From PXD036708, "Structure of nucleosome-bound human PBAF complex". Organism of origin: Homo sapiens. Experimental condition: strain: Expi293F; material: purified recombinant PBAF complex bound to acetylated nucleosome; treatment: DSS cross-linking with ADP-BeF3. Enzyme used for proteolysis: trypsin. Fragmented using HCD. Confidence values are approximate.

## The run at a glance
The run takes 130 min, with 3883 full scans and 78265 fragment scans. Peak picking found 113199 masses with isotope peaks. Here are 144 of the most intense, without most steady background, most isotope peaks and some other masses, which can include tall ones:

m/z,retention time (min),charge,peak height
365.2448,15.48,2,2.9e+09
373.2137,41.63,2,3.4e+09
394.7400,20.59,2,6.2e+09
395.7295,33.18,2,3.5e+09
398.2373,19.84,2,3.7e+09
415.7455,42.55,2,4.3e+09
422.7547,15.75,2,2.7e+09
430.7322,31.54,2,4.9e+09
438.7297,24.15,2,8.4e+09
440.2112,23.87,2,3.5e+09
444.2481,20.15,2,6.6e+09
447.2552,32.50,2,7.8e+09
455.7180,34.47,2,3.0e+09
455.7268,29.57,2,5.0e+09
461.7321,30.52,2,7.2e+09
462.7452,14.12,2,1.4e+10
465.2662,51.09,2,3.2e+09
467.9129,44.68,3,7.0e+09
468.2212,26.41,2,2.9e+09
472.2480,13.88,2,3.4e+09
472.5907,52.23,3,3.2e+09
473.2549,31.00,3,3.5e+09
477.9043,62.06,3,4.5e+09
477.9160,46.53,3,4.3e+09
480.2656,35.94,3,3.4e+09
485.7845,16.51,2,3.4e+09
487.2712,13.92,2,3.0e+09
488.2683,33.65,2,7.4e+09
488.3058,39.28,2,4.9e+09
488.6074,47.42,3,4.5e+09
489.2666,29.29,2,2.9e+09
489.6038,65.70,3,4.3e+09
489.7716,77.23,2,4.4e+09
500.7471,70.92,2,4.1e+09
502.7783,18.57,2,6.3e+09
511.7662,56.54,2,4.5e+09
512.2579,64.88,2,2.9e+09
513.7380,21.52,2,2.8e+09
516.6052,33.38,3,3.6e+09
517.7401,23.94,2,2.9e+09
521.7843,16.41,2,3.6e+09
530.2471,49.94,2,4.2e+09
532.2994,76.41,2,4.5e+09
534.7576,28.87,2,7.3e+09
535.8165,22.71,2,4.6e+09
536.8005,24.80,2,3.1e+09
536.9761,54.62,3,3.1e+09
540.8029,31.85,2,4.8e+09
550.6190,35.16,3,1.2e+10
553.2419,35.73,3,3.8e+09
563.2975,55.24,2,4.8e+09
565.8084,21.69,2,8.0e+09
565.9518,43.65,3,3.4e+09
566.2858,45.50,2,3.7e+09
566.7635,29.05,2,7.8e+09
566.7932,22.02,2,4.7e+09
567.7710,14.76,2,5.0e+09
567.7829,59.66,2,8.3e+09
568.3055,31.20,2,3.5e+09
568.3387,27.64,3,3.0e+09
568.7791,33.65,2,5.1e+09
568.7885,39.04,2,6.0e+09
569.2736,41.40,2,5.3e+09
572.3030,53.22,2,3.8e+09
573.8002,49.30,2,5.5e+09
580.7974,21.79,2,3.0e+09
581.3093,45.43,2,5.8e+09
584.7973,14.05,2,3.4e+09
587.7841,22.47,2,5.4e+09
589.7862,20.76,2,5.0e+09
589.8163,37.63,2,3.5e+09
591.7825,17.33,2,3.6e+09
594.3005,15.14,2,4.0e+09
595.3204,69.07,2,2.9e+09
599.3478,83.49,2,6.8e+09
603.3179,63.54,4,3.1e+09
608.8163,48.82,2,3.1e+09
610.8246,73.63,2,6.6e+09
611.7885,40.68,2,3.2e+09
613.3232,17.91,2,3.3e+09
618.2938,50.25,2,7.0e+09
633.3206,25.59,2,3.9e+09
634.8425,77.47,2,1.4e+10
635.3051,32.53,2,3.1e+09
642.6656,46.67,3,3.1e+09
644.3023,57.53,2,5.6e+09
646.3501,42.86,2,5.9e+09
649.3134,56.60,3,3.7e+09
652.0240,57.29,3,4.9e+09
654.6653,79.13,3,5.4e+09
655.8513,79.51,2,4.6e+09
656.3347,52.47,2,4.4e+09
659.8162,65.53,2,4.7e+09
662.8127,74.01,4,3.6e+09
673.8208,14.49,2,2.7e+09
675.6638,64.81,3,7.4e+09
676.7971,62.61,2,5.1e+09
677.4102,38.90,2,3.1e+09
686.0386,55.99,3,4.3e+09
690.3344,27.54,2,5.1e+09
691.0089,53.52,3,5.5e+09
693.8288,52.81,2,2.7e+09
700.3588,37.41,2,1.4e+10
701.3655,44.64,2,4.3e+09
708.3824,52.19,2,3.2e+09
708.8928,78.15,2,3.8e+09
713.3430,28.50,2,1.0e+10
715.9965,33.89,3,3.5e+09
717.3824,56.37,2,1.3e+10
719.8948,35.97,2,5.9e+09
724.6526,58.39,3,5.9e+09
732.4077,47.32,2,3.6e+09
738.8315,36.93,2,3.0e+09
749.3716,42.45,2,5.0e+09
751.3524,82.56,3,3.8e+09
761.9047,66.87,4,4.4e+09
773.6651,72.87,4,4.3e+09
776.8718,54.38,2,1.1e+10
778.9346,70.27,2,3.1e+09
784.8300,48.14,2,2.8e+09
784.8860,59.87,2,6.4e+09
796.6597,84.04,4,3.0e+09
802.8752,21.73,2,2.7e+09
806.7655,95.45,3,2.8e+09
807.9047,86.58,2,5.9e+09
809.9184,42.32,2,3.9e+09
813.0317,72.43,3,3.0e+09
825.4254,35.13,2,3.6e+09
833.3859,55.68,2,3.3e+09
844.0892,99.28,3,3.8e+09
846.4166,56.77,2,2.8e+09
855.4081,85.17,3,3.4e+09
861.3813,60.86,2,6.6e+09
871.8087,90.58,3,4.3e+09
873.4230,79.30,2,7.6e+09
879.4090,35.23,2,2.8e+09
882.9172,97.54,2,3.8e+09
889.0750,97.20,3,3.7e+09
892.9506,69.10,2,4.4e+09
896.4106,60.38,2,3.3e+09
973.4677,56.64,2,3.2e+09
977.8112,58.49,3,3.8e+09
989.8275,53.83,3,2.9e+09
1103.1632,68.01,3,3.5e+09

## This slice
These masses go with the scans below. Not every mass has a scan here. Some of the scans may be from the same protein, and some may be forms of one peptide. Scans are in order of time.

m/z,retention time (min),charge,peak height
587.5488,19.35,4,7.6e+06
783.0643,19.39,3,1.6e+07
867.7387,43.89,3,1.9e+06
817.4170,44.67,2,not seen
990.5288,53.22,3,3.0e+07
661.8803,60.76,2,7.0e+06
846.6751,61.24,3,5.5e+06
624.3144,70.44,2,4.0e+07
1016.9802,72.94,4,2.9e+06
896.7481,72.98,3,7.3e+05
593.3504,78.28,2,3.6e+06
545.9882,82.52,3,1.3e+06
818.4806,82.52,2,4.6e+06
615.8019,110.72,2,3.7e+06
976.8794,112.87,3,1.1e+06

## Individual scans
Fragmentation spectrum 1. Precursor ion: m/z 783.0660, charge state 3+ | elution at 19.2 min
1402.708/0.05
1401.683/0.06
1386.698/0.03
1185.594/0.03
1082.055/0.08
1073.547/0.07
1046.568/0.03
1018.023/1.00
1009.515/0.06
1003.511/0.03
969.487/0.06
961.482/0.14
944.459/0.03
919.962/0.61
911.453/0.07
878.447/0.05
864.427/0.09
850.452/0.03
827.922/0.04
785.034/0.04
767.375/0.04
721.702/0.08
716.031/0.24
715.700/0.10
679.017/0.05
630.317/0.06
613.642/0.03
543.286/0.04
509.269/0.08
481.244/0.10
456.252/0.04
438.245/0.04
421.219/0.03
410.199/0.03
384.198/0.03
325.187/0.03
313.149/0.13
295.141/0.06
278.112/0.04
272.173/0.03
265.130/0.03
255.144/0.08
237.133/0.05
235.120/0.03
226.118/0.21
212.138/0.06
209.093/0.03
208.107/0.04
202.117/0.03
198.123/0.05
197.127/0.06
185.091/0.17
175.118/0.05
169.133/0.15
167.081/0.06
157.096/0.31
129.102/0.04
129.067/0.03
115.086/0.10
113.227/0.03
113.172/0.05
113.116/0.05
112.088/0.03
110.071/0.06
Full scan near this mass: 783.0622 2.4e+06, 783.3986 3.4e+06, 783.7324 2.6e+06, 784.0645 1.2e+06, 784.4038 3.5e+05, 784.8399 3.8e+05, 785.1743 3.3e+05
Peak annotations: 175.118 y1 +R; 272.173 y2 +P; 456.252 y4 +PS; 543.286 y5 +S; 630.317 y6 +S; 767.375 y7 +H; 864.427 y8 +P; 961.482 y9 +P; 481.244 y9++; 1401.683 y13; 827.922 y15++ +PR; 919.962 y17++ +PS; 969.487 y18++ +V; 1018.023 y19++ +P; 679.017 y19+++; 1082.055 y20++ +Q; 721.702 y20+++; 185.091 b2 +SP; 313.149 b3 +Q; 410.199 b4 +P; 509.269 b5 +V; 1386.698 b13; 255.144 y2-NH3; 438.245 y4-H2O; 944.459 y9-NH3; 911.453 y17-NH3++; 1009.515 y19-NH3++; 1073.547 y20-NH3++; 167.081 b2-H2O; 295.141 b3-H2O; 157.096 a2; 169.133 int PV-CO; 197.127 int PV; 198.123 int PQ-CO; 226.118 int PQ; 235.120 int PH; 325.187 int QPV; 110.071 immonium H; 112.088 immonium R-NH3
Candidates:
- SPQPVPSPRPQSQPPHSSPSPR (99%)

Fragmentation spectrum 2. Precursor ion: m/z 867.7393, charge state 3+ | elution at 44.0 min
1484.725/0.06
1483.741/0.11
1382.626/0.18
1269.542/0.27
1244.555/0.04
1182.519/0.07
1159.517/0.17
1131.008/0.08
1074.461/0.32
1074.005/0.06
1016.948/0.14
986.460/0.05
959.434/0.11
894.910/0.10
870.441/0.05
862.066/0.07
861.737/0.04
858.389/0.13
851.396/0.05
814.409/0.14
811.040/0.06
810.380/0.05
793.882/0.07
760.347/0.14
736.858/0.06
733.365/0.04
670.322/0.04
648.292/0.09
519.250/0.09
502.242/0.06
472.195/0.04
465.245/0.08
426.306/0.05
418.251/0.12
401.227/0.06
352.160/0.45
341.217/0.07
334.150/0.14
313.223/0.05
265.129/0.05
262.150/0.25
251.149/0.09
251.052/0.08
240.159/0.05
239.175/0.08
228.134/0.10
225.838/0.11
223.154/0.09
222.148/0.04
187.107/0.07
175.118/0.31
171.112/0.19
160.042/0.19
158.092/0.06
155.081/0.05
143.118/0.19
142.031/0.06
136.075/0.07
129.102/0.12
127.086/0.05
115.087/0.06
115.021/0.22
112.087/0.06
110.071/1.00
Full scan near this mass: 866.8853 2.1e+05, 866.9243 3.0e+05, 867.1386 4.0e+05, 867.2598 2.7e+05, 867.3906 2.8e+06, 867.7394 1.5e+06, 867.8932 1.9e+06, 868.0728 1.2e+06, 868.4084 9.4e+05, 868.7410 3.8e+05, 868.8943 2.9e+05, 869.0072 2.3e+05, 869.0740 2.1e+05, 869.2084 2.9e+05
Peak annotations: 175.118 y1 +R; 418.251 y3 +SR; 502.242 y9++; 736.858 y14++; 793.882 y15++ +N; 851.396 y16++ +N(deam); 894.910 y17++ +S; 959.434 y18++ +E; 1016.948 y19++ +D; 1074.461 y20++ +D; 1131.008 y21++ +L; 1159.517 y22++ +G; 811.040 y23+++ +L; 1244.555 y24++ +G; 171.112 b2 +LG; 341.217 b4 +LG; 158.092 y1-NH3; 401.227 y3-NH3; 670.322 y6-NH3; 986.460 y9-NH3; 143.118 a2; 313.223 a4; 861.737 p-H2O+++; 862.066 p-NH3+++; 228.134 int GLG; 112.087 immonium R-NH3
Candidates:
- LGLGLDDESN(deam)NQQAAATQSPGDSRR (90%)
- LGLGLDDESNN(deam)QQAAATQSPGDSRR (10%)

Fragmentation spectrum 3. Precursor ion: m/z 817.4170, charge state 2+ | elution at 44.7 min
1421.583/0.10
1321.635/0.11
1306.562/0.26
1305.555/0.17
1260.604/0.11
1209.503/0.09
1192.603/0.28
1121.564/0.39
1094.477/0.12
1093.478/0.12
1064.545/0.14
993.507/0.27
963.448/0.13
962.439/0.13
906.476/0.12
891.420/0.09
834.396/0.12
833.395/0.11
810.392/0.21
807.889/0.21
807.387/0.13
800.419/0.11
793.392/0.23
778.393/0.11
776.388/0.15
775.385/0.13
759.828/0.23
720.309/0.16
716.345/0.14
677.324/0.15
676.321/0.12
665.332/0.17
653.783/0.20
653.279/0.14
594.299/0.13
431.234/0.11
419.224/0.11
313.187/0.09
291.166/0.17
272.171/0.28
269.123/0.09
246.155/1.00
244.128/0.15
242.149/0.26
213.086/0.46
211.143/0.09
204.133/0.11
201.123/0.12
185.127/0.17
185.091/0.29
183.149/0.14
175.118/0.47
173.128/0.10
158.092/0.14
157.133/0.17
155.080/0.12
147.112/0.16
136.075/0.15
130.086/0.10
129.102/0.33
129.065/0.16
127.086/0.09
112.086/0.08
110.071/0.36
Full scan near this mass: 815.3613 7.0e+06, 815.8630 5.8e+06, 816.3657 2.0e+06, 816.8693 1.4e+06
Peak annotations: 175.118 y1 +R; 431.234 y3 +QQ; 594.299 y4 +Y; 665.332 y5 +A; 793.392 y6 +Q; 906.476 y7 +L; 993.507 y8 +S; 1064.545 y9 +A; 1121.564 y10 +G; 1192.603 y11 +A; 1321.635 y12 +E; 185.127 b2 +AL; 242.149 b3 +G; 313.187 b4 +A; 158.092 y1-NH3; 716.345 y14-H2O++; 157.133 a2; 112.086 immonium R-NH3; 136.075 immonium Y
Candidates:
- ALGAEAGASLQAYQQR (99%)

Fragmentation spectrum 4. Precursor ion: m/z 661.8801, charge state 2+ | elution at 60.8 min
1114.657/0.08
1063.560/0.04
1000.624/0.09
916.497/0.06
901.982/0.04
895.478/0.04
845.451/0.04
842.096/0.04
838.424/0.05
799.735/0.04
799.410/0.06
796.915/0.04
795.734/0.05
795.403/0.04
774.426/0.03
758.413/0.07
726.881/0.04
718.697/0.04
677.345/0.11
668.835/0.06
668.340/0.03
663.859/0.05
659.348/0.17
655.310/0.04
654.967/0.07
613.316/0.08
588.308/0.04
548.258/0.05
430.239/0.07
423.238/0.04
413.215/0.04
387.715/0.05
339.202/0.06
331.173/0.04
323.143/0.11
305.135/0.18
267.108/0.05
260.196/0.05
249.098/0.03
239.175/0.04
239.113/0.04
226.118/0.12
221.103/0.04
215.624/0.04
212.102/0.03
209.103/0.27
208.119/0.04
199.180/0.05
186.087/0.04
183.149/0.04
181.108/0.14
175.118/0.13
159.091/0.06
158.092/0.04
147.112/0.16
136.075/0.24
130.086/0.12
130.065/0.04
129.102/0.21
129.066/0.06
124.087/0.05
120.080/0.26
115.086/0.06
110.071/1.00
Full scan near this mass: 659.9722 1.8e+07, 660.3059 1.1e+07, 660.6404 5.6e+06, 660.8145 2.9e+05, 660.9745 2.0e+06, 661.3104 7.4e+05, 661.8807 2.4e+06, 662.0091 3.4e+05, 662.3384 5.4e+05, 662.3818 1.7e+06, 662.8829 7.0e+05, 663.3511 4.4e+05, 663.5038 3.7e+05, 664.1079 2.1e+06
Peak annotations: 147.112 y1 +K; 260.196 y2 +I; 1000.624 y9; 1114.657 y10 +N; 209.103 b2 +HA; 323.143 b3 +N; 548.258 b5 +PQ; 331.173 b6++ +L; 774.426 b7 +L; 387.715 b7++; 845.451 b8 +A; 423.238 b8++; 916.497 b9 +A; 1063.560 b10 +F; 129.102 y1-H2O; 130.086 y1-NH3; 305.135 b3-H2O; 181.108 a2; 158.092 int AN-CO; 186.087 int AN; 212.102 int NP; 226.118 int PQ; 339.202 int PQL; 110.071 immonium H; 120.080 immonium F
Candidates:
- HANPQLLAAFIK (99%)

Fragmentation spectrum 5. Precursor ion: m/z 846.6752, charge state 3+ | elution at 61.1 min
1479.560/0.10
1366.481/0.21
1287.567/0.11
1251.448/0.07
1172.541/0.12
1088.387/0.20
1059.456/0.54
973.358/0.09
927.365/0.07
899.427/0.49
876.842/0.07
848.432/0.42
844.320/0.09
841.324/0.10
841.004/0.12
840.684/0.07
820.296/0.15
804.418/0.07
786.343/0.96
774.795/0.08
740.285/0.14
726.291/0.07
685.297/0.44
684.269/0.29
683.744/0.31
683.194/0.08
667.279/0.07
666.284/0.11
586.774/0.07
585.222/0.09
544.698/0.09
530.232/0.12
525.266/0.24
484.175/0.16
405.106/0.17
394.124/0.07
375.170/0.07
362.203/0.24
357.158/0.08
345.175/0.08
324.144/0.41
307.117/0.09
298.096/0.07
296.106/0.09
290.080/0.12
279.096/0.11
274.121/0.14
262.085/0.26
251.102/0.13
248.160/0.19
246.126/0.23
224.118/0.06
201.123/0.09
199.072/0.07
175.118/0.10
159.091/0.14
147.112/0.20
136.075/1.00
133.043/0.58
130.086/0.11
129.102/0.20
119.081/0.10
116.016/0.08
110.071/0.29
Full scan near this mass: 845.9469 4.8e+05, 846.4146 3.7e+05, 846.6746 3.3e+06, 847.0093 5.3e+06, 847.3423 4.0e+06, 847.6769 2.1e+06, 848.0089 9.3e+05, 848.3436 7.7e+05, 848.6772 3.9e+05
Peak annotations: 147.112 y1 +K; 248.160 y2 +T; 362.203 y3 +N; 525.266 y4 +Y; 685.297 y5 +C(cam); 786.343 y6 +T; 899.427 y7 +I; 1059.456 y8 +C(cam); 530.232 y8++; 1172.541 y9 +L; 586.774 y9++; 1287.567 y10 +D; 324.144 b2 +WH; 484.175 b3 +C(cam); 585.222 b4 +T; 844.320 b6 +VC(cam); 973.358 b7 +E; 1088.387 b8 +D; 544.698 b8++; 1251.448 b9 +Y; 1366.481 b10 +D; 683.744 b10++; 1479.560 b11 +L; 740.285 b11++; 820.296 b12++ +C(cam); 876.842 b13++ +I; 927.365 b14++ +T; 129.102 y1-H2O; 130.086 y1-NH3; 345.175 y3-NH3; 667.279 y5-H2O; 666.284 b5-H2O; 841.004 p-NH3+++; 201.123 int TV; 246.126 int LC(cam)-CO; 251.102 int DY-CO; 262.085 int C(cam)T; 274.121 int LC(cam); 279.096 int DY; 290.080 int C(cam)E; 298.096 int HC(cam); 357.158 int C(cam)IT-H2O; 375.170 int C(cam)IT; 394.124 int DYD; 405.106 int C(cam)ED; 110.071 immonium H; 133.043 immonium C(cam); 136.075 immonium Y; 159.091 immonium W
Candidates:
- WHC(cam)TVC(cam)EDYDLC(cam)ITC(cam)YNTK (99%)

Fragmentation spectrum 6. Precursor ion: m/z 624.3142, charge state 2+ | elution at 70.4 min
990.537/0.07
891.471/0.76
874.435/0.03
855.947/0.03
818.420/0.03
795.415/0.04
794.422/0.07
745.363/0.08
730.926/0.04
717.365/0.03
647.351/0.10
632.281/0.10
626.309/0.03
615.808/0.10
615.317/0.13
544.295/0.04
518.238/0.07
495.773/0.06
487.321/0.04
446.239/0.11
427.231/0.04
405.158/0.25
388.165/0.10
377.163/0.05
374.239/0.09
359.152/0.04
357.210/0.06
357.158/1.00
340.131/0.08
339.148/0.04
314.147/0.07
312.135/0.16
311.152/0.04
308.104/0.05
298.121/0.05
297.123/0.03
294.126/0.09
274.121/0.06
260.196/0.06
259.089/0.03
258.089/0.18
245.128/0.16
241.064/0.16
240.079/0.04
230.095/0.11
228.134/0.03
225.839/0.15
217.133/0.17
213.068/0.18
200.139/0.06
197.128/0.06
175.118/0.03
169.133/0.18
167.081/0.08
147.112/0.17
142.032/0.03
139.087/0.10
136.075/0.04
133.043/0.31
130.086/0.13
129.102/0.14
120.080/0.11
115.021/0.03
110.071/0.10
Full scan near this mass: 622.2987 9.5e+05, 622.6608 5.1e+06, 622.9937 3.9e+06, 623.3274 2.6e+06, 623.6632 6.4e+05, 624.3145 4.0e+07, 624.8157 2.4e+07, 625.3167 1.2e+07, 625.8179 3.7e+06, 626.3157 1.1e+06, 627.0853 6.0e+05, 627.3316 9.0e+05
Peak annotations: 147.112 y1 +K; 260.196 y2 +I; 374.239 y3 +N; 487.321 y4 +L; 647.351 y5 +C(cam); 794.422 y6 +F; 891.471 y7 +P; 446.239 y7++; 990.537 y8 +V; 495.773 y8++; 544.295 y9++ +P; 258.089 b2 +C(cam)P; 357.158 b3 +V; 129.102 y1-H2O; 130.086 y1-NH3; 357.210 y3-NH3; 240.079 b2-H2O; 339.148 b3-H2O; 133.043 a1; 230.095 a2; 169.133 int PV-CO; 197.128 int PV; 200.139 int LN-CO; 217.133 int PF-CO; 228.134 int LN; 245.128 int PF; 274.121 int C(cam)L; 308.104 int FC(cam); 388.165 int C(cam)LN; 405.158 int PFC(cam); 518.238 int PFC(cam)L; 632.281 int PFC(cam)LN; 745.363 int PFC(cam)LNI; 120.080 immonium F
Candidates:
- C(cam)PVPFC(cam)LNIK (99%)

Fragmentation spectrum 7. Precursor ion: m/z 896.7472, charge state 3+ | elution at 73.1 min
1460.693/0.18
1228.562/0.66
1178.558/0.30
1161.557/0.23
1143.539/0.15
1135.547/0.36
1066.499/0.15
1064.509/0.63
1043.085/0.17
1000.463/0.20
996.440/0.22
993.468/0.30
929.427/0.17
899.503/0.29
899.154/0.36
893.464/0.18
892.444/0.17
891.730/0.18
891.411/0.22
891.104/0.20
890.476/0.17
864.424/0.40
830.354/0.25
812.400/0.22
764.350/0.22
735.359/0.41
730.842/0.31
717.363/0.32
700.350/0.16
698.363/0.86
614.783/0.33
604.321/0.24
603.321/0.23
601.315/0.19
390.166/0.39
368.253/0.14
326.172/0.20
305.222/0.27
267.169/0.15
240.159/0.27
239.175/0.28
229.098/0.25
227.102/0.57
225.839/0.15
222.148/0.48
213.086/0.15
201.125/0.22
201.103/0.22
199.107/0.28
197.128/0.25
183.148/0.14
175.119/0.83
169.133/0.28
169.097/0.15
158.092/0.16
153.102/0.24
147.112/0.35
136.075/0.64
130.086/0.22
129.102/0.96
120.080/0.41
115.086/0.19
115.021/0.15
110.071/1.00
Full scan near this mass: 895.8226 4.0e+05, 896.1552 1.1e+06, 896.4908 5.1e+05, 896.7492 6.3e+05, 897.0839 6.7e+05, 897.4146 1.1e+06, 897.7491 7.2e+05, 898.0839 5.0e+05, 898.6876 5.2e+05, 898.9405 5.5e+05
Peak annotations: 175.119 y1 +R; 601.315 y5; 698.363 y6 +P; 812.400 y7 +N; 1000.463 y9 +GM; 1228.562 y11 +PM; 614.783 y11++; 764.350 y14++ +PMA; 604.321 b5; 735.359 b6 +M; 1161.557 b10; 1460.693 b13 +PMA; 730.842 b13++; 158.092 y1-NH3; 717.363 b6-H2O; 1143.539 b10-H2O; 183.148 a2; 110.071 immonium H
Candidates:
- PIQHQMPPMTPMAPMGMNPPPMTR (90%)

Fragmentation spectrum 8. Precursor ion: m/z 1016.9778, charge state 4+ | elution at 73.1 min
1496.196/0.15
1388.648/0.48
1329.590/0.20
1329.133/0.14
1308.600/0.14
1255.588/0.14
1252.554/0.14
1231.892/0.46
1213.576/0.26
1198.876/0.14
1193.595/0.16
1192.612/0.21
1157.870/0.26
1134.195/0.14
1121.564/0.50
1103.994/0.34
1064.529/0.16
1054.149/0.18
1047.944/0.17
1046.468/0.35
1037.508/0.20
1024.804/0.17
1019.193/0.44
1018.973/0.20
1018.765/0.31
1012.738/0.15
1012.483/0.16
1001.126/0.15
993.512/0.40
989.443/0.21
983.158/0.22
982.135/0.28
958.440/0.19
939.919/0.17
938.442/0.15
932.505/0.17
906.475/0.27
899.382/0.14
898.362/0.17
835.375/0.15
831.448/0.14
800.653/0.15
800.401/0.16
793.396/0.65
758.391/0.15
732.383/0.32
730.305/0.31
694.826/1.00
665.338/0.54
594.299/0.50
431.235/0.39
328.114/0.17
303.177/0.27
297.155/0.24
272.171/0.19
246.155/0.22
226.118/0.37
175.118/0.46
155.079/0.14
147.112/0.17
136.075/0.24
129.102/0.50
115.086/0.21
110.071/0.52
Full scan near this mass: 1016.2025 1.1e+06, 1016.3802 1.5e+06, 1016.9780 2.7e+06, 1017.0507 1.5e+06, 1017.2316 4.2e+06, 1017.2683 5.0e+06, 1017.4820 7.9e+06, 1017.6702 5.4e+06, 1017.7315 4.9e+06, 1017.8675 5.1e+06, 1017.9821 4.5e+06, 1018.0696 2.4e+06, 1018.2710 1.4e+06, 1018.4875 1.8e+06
Relative to scan 3, this peptide measures about 2431.06 Da heavier. The peaks in common include that scan's y3, y4, y5, y6, y7, y8, y10 and y11.
Peak annotations: 175.118 y1 +R; 303.177 y2 +Q; 431.235 y3 +Q; 594.299 y4 +Y; 665.338 y5 +A; 793.396 y6 +Q; 906.475 y7 +L; 993.512 y8 +S; 1121.564 y10 +GA; 1192.612 y11 +A; 898.362 b15++; 1103.994 b19++; 1308.600 b23++; 958.440 b26+++ +GAE; 1001.126 b28+++ +AG; 1024.804 b29+++ +A; 1134.195 b32+++ +SLQ; 1157.870 b33+++ +A; 1012.483 p-H2O++++; 1012.738 p-NH3++++; 226.118 int PQ; 297.155 int PQA; 110.071 immonium H; 136.075 immonium Y
Candidates:
- MQHHMQQMQQGNMGQIGQLPQALGAEAGASLQAYQQR (90%)

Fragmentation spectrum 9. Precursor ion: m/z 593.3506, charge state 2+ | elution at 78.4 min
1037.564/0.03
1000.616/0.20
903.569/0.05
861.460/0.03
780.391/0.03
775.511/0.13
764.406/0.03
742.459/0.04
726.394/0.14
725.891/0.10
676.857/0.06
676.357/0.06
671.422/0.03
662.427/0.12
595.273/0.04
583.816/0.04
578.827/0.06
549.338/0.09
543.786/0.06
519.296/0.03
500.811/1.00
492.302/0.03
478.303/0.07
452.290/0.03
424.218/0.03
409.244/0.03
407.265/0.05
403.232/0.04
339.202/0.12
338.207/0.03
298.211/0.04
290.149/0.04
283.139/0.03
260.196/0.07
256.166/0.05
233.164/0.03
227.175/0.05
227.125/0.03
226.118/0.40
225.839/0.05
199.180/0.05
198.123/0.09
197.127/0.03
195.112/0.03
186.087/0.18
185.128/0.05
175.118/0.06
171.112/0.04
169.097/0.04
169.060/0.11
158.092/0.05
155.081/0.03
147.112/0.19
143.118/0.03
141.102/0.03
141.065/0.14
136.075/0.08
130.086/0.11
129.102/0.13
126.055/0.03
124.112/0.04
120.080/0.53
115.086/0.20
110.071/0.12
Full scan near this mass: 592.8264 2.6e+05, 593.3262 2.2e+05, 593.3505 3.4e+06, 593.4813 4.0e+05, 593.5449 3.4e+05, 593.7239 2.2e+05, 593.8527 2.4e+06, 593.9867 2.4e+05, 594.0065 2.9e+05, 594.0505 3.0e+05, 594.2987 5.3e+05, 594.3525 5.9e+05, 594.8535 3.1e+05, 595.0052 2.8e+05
Compared with scan 4, the neutral mass is about 137.06 Da lighter. The peaks in common include scan 4's y1, y2 and y9. Moved by the same mass: scan 4's b3 to 186.087 (b2 here).
Peak annotations: 147.112 y1 +K; 260.196 y2 +I; 407.265 y3 +F; 478.303 y4 +A; 549.338 y5 +A; 662.427 y6 +L; 775.511 y7 +L; 903.569 y8 +Q; 452.290 y8++; 1000.616 y9 +P; 500.811 y9++; 186.087 b2 +AN; 283.139 b3 +P; 129.102 y1-H2O; 130.086 y1-NH3; 492.302 y9-NH3++; 169.060 b2-NH3; 158.092 a2; 185.128 int LA; 198.123 int PQ-CO; 199.180 int LL-CO; 226.118 int PQ; 227.175 int LL; 256.166 int LAA; 290.149 int AAF; 298.211 int LLA; 339.202 int PQL; 403.232 int LAAF; 120.080 immonium F
Candidates:
- ANPQLLAAFIK (99%)

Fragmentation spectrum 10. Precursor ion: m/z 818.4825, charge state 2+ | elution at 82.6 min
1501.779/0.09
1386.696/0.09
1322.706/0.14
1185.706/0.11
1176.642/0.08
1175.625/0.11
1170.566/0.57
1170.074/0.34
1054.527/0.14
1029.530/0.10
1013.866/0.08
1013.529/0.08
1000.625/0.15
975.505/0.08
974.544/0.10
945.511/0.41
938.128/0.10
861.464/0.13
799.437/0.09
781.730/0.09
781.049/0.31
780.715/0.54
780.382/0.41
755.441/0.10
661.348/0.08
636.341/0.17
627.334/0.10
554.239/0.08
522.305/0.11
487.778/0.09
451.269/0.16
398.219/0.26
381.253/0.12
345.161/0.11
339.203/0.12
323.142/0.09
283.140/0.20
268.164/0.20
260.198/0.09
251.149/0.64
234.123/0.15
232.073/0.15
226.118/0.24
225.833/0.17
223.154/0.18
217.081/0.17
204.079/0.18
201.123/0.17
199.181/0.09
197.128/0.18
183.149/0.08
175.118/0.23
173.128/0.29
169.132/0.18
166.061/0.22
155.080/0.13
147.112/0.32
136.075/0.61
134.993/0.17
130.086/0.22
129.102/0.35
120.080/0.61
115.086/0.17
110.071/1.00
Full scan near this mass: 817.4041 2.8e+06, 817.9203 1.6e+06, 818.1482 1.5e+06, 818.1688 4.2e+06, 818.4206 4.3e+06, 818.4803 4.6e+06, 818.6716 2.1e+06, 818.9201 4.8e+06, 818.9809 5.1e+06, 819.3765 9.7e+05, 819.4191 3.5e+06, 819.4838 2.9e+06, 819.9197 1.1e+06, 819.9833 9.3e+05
Compared with scan 4, this peptide measures about 313.20 Da heavier. Shared peaks include scan 4's y1, y2 and y9. Shifted by that mass, divided by the ion's charge: scan 4's b2 to 522.305 (b5 here), b3 to 636.341 (b6 here), b5 to 861.464 (b8 here), b6++ to 487.778 (b9++ here).
Peak annotations: 147.112 y1 +K; 260.198 y2 +I; 1000.625 y9; 1185.706 y11 +AN; 201.123 b2 +SI; 451.269 b4 +LH; 522.305 b5 +A; 636.341 b6 +N; 861.464 b8 +PQ; 974.544 b9 +L; 487.778 b9++; 129.102 y1-H2O; 130.086 y1-NH3; 173.128 a2; 283.140 int ANP; 339.203 int PQL; 110.071 immonium H; 120.080 immonium F
Candidates:
- SILHANPQLLAAFIK (99%)

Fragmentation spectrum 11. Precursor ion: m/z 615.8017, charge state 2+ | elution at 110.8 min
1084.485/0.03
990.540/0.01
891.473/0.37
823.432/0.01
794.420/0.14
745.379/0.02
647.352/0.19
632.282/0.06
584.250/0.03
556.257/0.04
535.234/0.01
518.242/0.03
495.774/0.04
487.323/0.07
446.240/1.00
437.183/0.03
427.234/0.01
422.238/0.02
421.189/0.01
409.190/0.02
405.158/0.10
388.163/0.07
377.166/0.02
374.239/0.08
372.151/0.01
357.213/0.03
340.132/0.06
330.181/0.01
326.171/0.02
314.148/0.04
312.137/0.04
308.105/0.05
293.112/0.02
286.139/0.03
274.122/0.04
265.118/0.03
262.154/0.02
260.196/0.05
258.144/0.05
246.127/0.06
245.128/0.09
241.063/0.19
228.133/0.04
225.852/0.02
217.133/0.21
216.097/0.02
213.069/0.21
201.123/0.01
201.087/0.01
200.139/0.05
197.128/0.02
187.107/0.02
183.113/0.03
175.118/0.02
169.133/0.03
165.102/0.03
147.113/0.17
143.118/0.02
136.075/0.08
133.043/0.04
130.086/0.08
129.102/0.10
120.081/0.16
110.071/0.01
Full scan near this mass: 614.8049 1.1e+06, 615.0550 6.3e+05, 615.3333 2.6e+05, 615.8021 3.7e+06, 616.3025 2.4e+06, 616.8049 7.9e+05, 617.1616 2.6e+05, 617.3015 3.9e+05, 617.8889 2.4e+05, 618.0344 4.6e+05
Against scan 6, the neutral mass is about 17.03 Da lighter. The peaks in common include scan 6's y3, y4, y5, y6, y7, y7++, y8 and y8++. Shifted by that mass: scan 6's b2 to 241.063, b3 to 340.132.
Peak annotations: 147.113 y1 +K; 260.196 y2 +I; 374.239 y3 +N; 487.323 y4 +L; 647.352 y5 +C(cam); 794.420 y6 +F; 891.473 y7 +P; 446.240 y7++; 990.540 y8 +V; 495.774 y8++; 241.063 b2 +C(pyrocam)P; 340.132 b3 +V; 437.183 b4 +P; 584.250 b5 +F; 1084.485 b9; 129.102 y1-H2O; 130.086 y1-NH3; 357.213 y3-NH3; 213.069 a2; 312.137 a3; 409.190 a4; 556.257 a5; 169.133 int PV-CO; 197.128 int PV; 200.139 int LN-CO; 217.133 int PF-CO; 228.133 int LN; 245.128 int PF; 246.127 int C(cam)L-CO; 274.122 int C(cam)L; 308.105 int FC(cam); 388.163 int C(cam)LN; 405.158 int PFC(cam); 421.189 int FC(cam)L; 518.242 int PFC(cam)L; 535.234 int FC(cam)LN; 632.282 int PFC(cam)LN; 120.081 immonium F; 133.043 immonium C(cam)
Candidates:
- C(pyrocam)PVPFC(cam)LNIK (75%)
- other (25%)

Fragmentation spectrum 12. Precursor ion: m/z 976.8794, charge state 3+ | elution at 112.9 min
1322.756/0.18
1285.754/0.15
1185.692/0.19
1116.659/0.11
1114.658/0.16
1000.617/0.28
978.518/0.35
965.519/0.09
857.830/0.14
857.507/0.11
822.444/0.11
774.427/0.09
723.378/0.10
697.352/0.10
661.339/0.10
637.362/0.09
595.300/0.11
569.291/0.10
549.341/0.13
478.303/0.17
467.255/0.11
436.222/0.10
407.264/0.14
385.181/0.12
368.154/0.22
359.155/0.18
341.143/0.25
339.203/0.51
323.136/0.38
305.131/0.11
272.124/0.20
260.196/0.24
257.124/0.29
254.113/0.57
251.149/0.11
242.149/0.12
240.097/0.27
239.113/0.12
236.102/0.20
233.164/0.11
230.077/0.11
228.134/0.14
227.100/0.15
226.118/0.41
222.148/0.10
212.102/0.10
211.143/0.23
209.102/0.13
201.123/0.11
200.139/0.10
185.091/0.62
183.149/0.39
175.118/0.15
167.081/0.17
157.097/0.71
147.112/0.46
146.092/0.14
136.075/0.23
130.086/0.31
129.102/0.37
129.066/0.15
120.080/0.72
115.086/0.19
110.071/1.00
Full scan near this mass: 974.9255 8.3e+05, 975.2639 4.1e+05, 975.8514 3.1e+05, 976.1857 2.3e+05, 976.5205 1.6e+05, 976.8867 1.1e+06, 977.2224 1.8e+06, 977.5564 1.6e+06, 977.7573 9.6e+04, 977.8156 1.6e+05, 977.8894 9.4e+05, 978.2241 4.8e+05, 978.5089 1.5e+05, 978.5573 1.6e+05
Relative to scan 10, this peptide measures about 1292.67 Da heavier. Shared peaks include scan 10's y1, y2, y9 and y11.
Peak annotations: 147.112 y1 +K; 260.196 y2 +I; 407.264 y3 +F; 478.303 y4 +A; 549.341 y5 +A; 1000.617 y9; 1114.658 y10 +N; 1185.692 y11 +A; 1322.756 y12 +H; 1285.754 y23++; 185.091 b2 +SP; 272.124 b3 +S; 359.155 b4 +S; 569.291 b6 +PL; 697.352 b7 +Q; 129.102 y1-H2O; 130.086 y1-NH3; 167.081 b2-H2O; 254.113 b3-H2O; 341.143 b4-H2O; 157.097 a2; 183.149 int PL-CO; 200.139 int QV-CO; 201.123 int LS; 209.102 int HA; 211.143 int PL; 212.102 int NP; 226.118 int PQ; 228.134 int QV; 242.149 int LQ; 251.149 int LH; 257.124 int QQ; 339.203 int PLQ; 385.181 int QQQ; 723.378 int PLQQQQ; 110.071 immonium H; 120.080 immonium F
Candidates:
- SPSSPLQQQQVLSILHANPQLLAAFIK (99%)

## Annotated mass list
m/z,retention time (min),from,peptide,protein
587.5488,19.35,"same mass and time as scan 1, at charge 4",SPQPVPSPRPQSQPPHSSPSPR,EP300
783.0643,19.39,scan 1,SPQPVPSPRPQSQPPHSSPSPR,EP300
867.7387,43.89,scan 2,LGLGLDDESN(deam)NQQAAATQSPGDSRR (site uncertain),EP300
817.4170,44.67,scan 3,ALGAEAGASLQAYQQR,EP300
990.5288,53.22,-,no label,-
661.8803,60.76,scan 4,HANPQLLAAFIK,EP300
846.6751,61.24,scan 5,WHC(cam)TVC(cam)EDYDLC(cam)ITC(cam)YNTK,EP300
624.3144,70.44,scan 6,C(cam)PVPFC(cam)LNIK,EP300 (or a close relative)
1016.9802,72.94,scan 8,MQHHMQQMQQGNMGQIGQLPQALGAEAGASLQAYQQR,EP300
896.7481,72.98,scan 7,PIQHQMPPMTPMAPMGMNPPPMTR,EP300
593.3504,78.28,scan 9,ANPQLLAAFIK,EP300
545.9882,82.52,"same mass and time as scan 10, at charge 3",SILHANPQLLAAFIK,EP300
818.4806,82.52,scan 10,SILHANPQLLAAFIK,EP300
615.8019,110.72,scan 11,C(pyrocam)PVPFC(cam)LNIK (uncertain),"EP300 (or a close relative), if the peptide is right"
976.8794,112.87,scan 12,SPSSPLQQQQVLSILHANPQLLAAFIK,EP300

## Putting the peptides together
- Scans 1, 2, 3, 4, 5, 6, 7, 8, 9, 10 and 12: 11 peptides of Histone acetyltransferase p300 (EP300, Q09472). These scans cover residues 1681-1699, 1708-1732, 1801-1810, 1951-1974, 2060-2086, 2227-2263 and 2309-2330 of its 2414 residues. 1 of the peptides could also come from a close relative. Scan 11 may belong here too.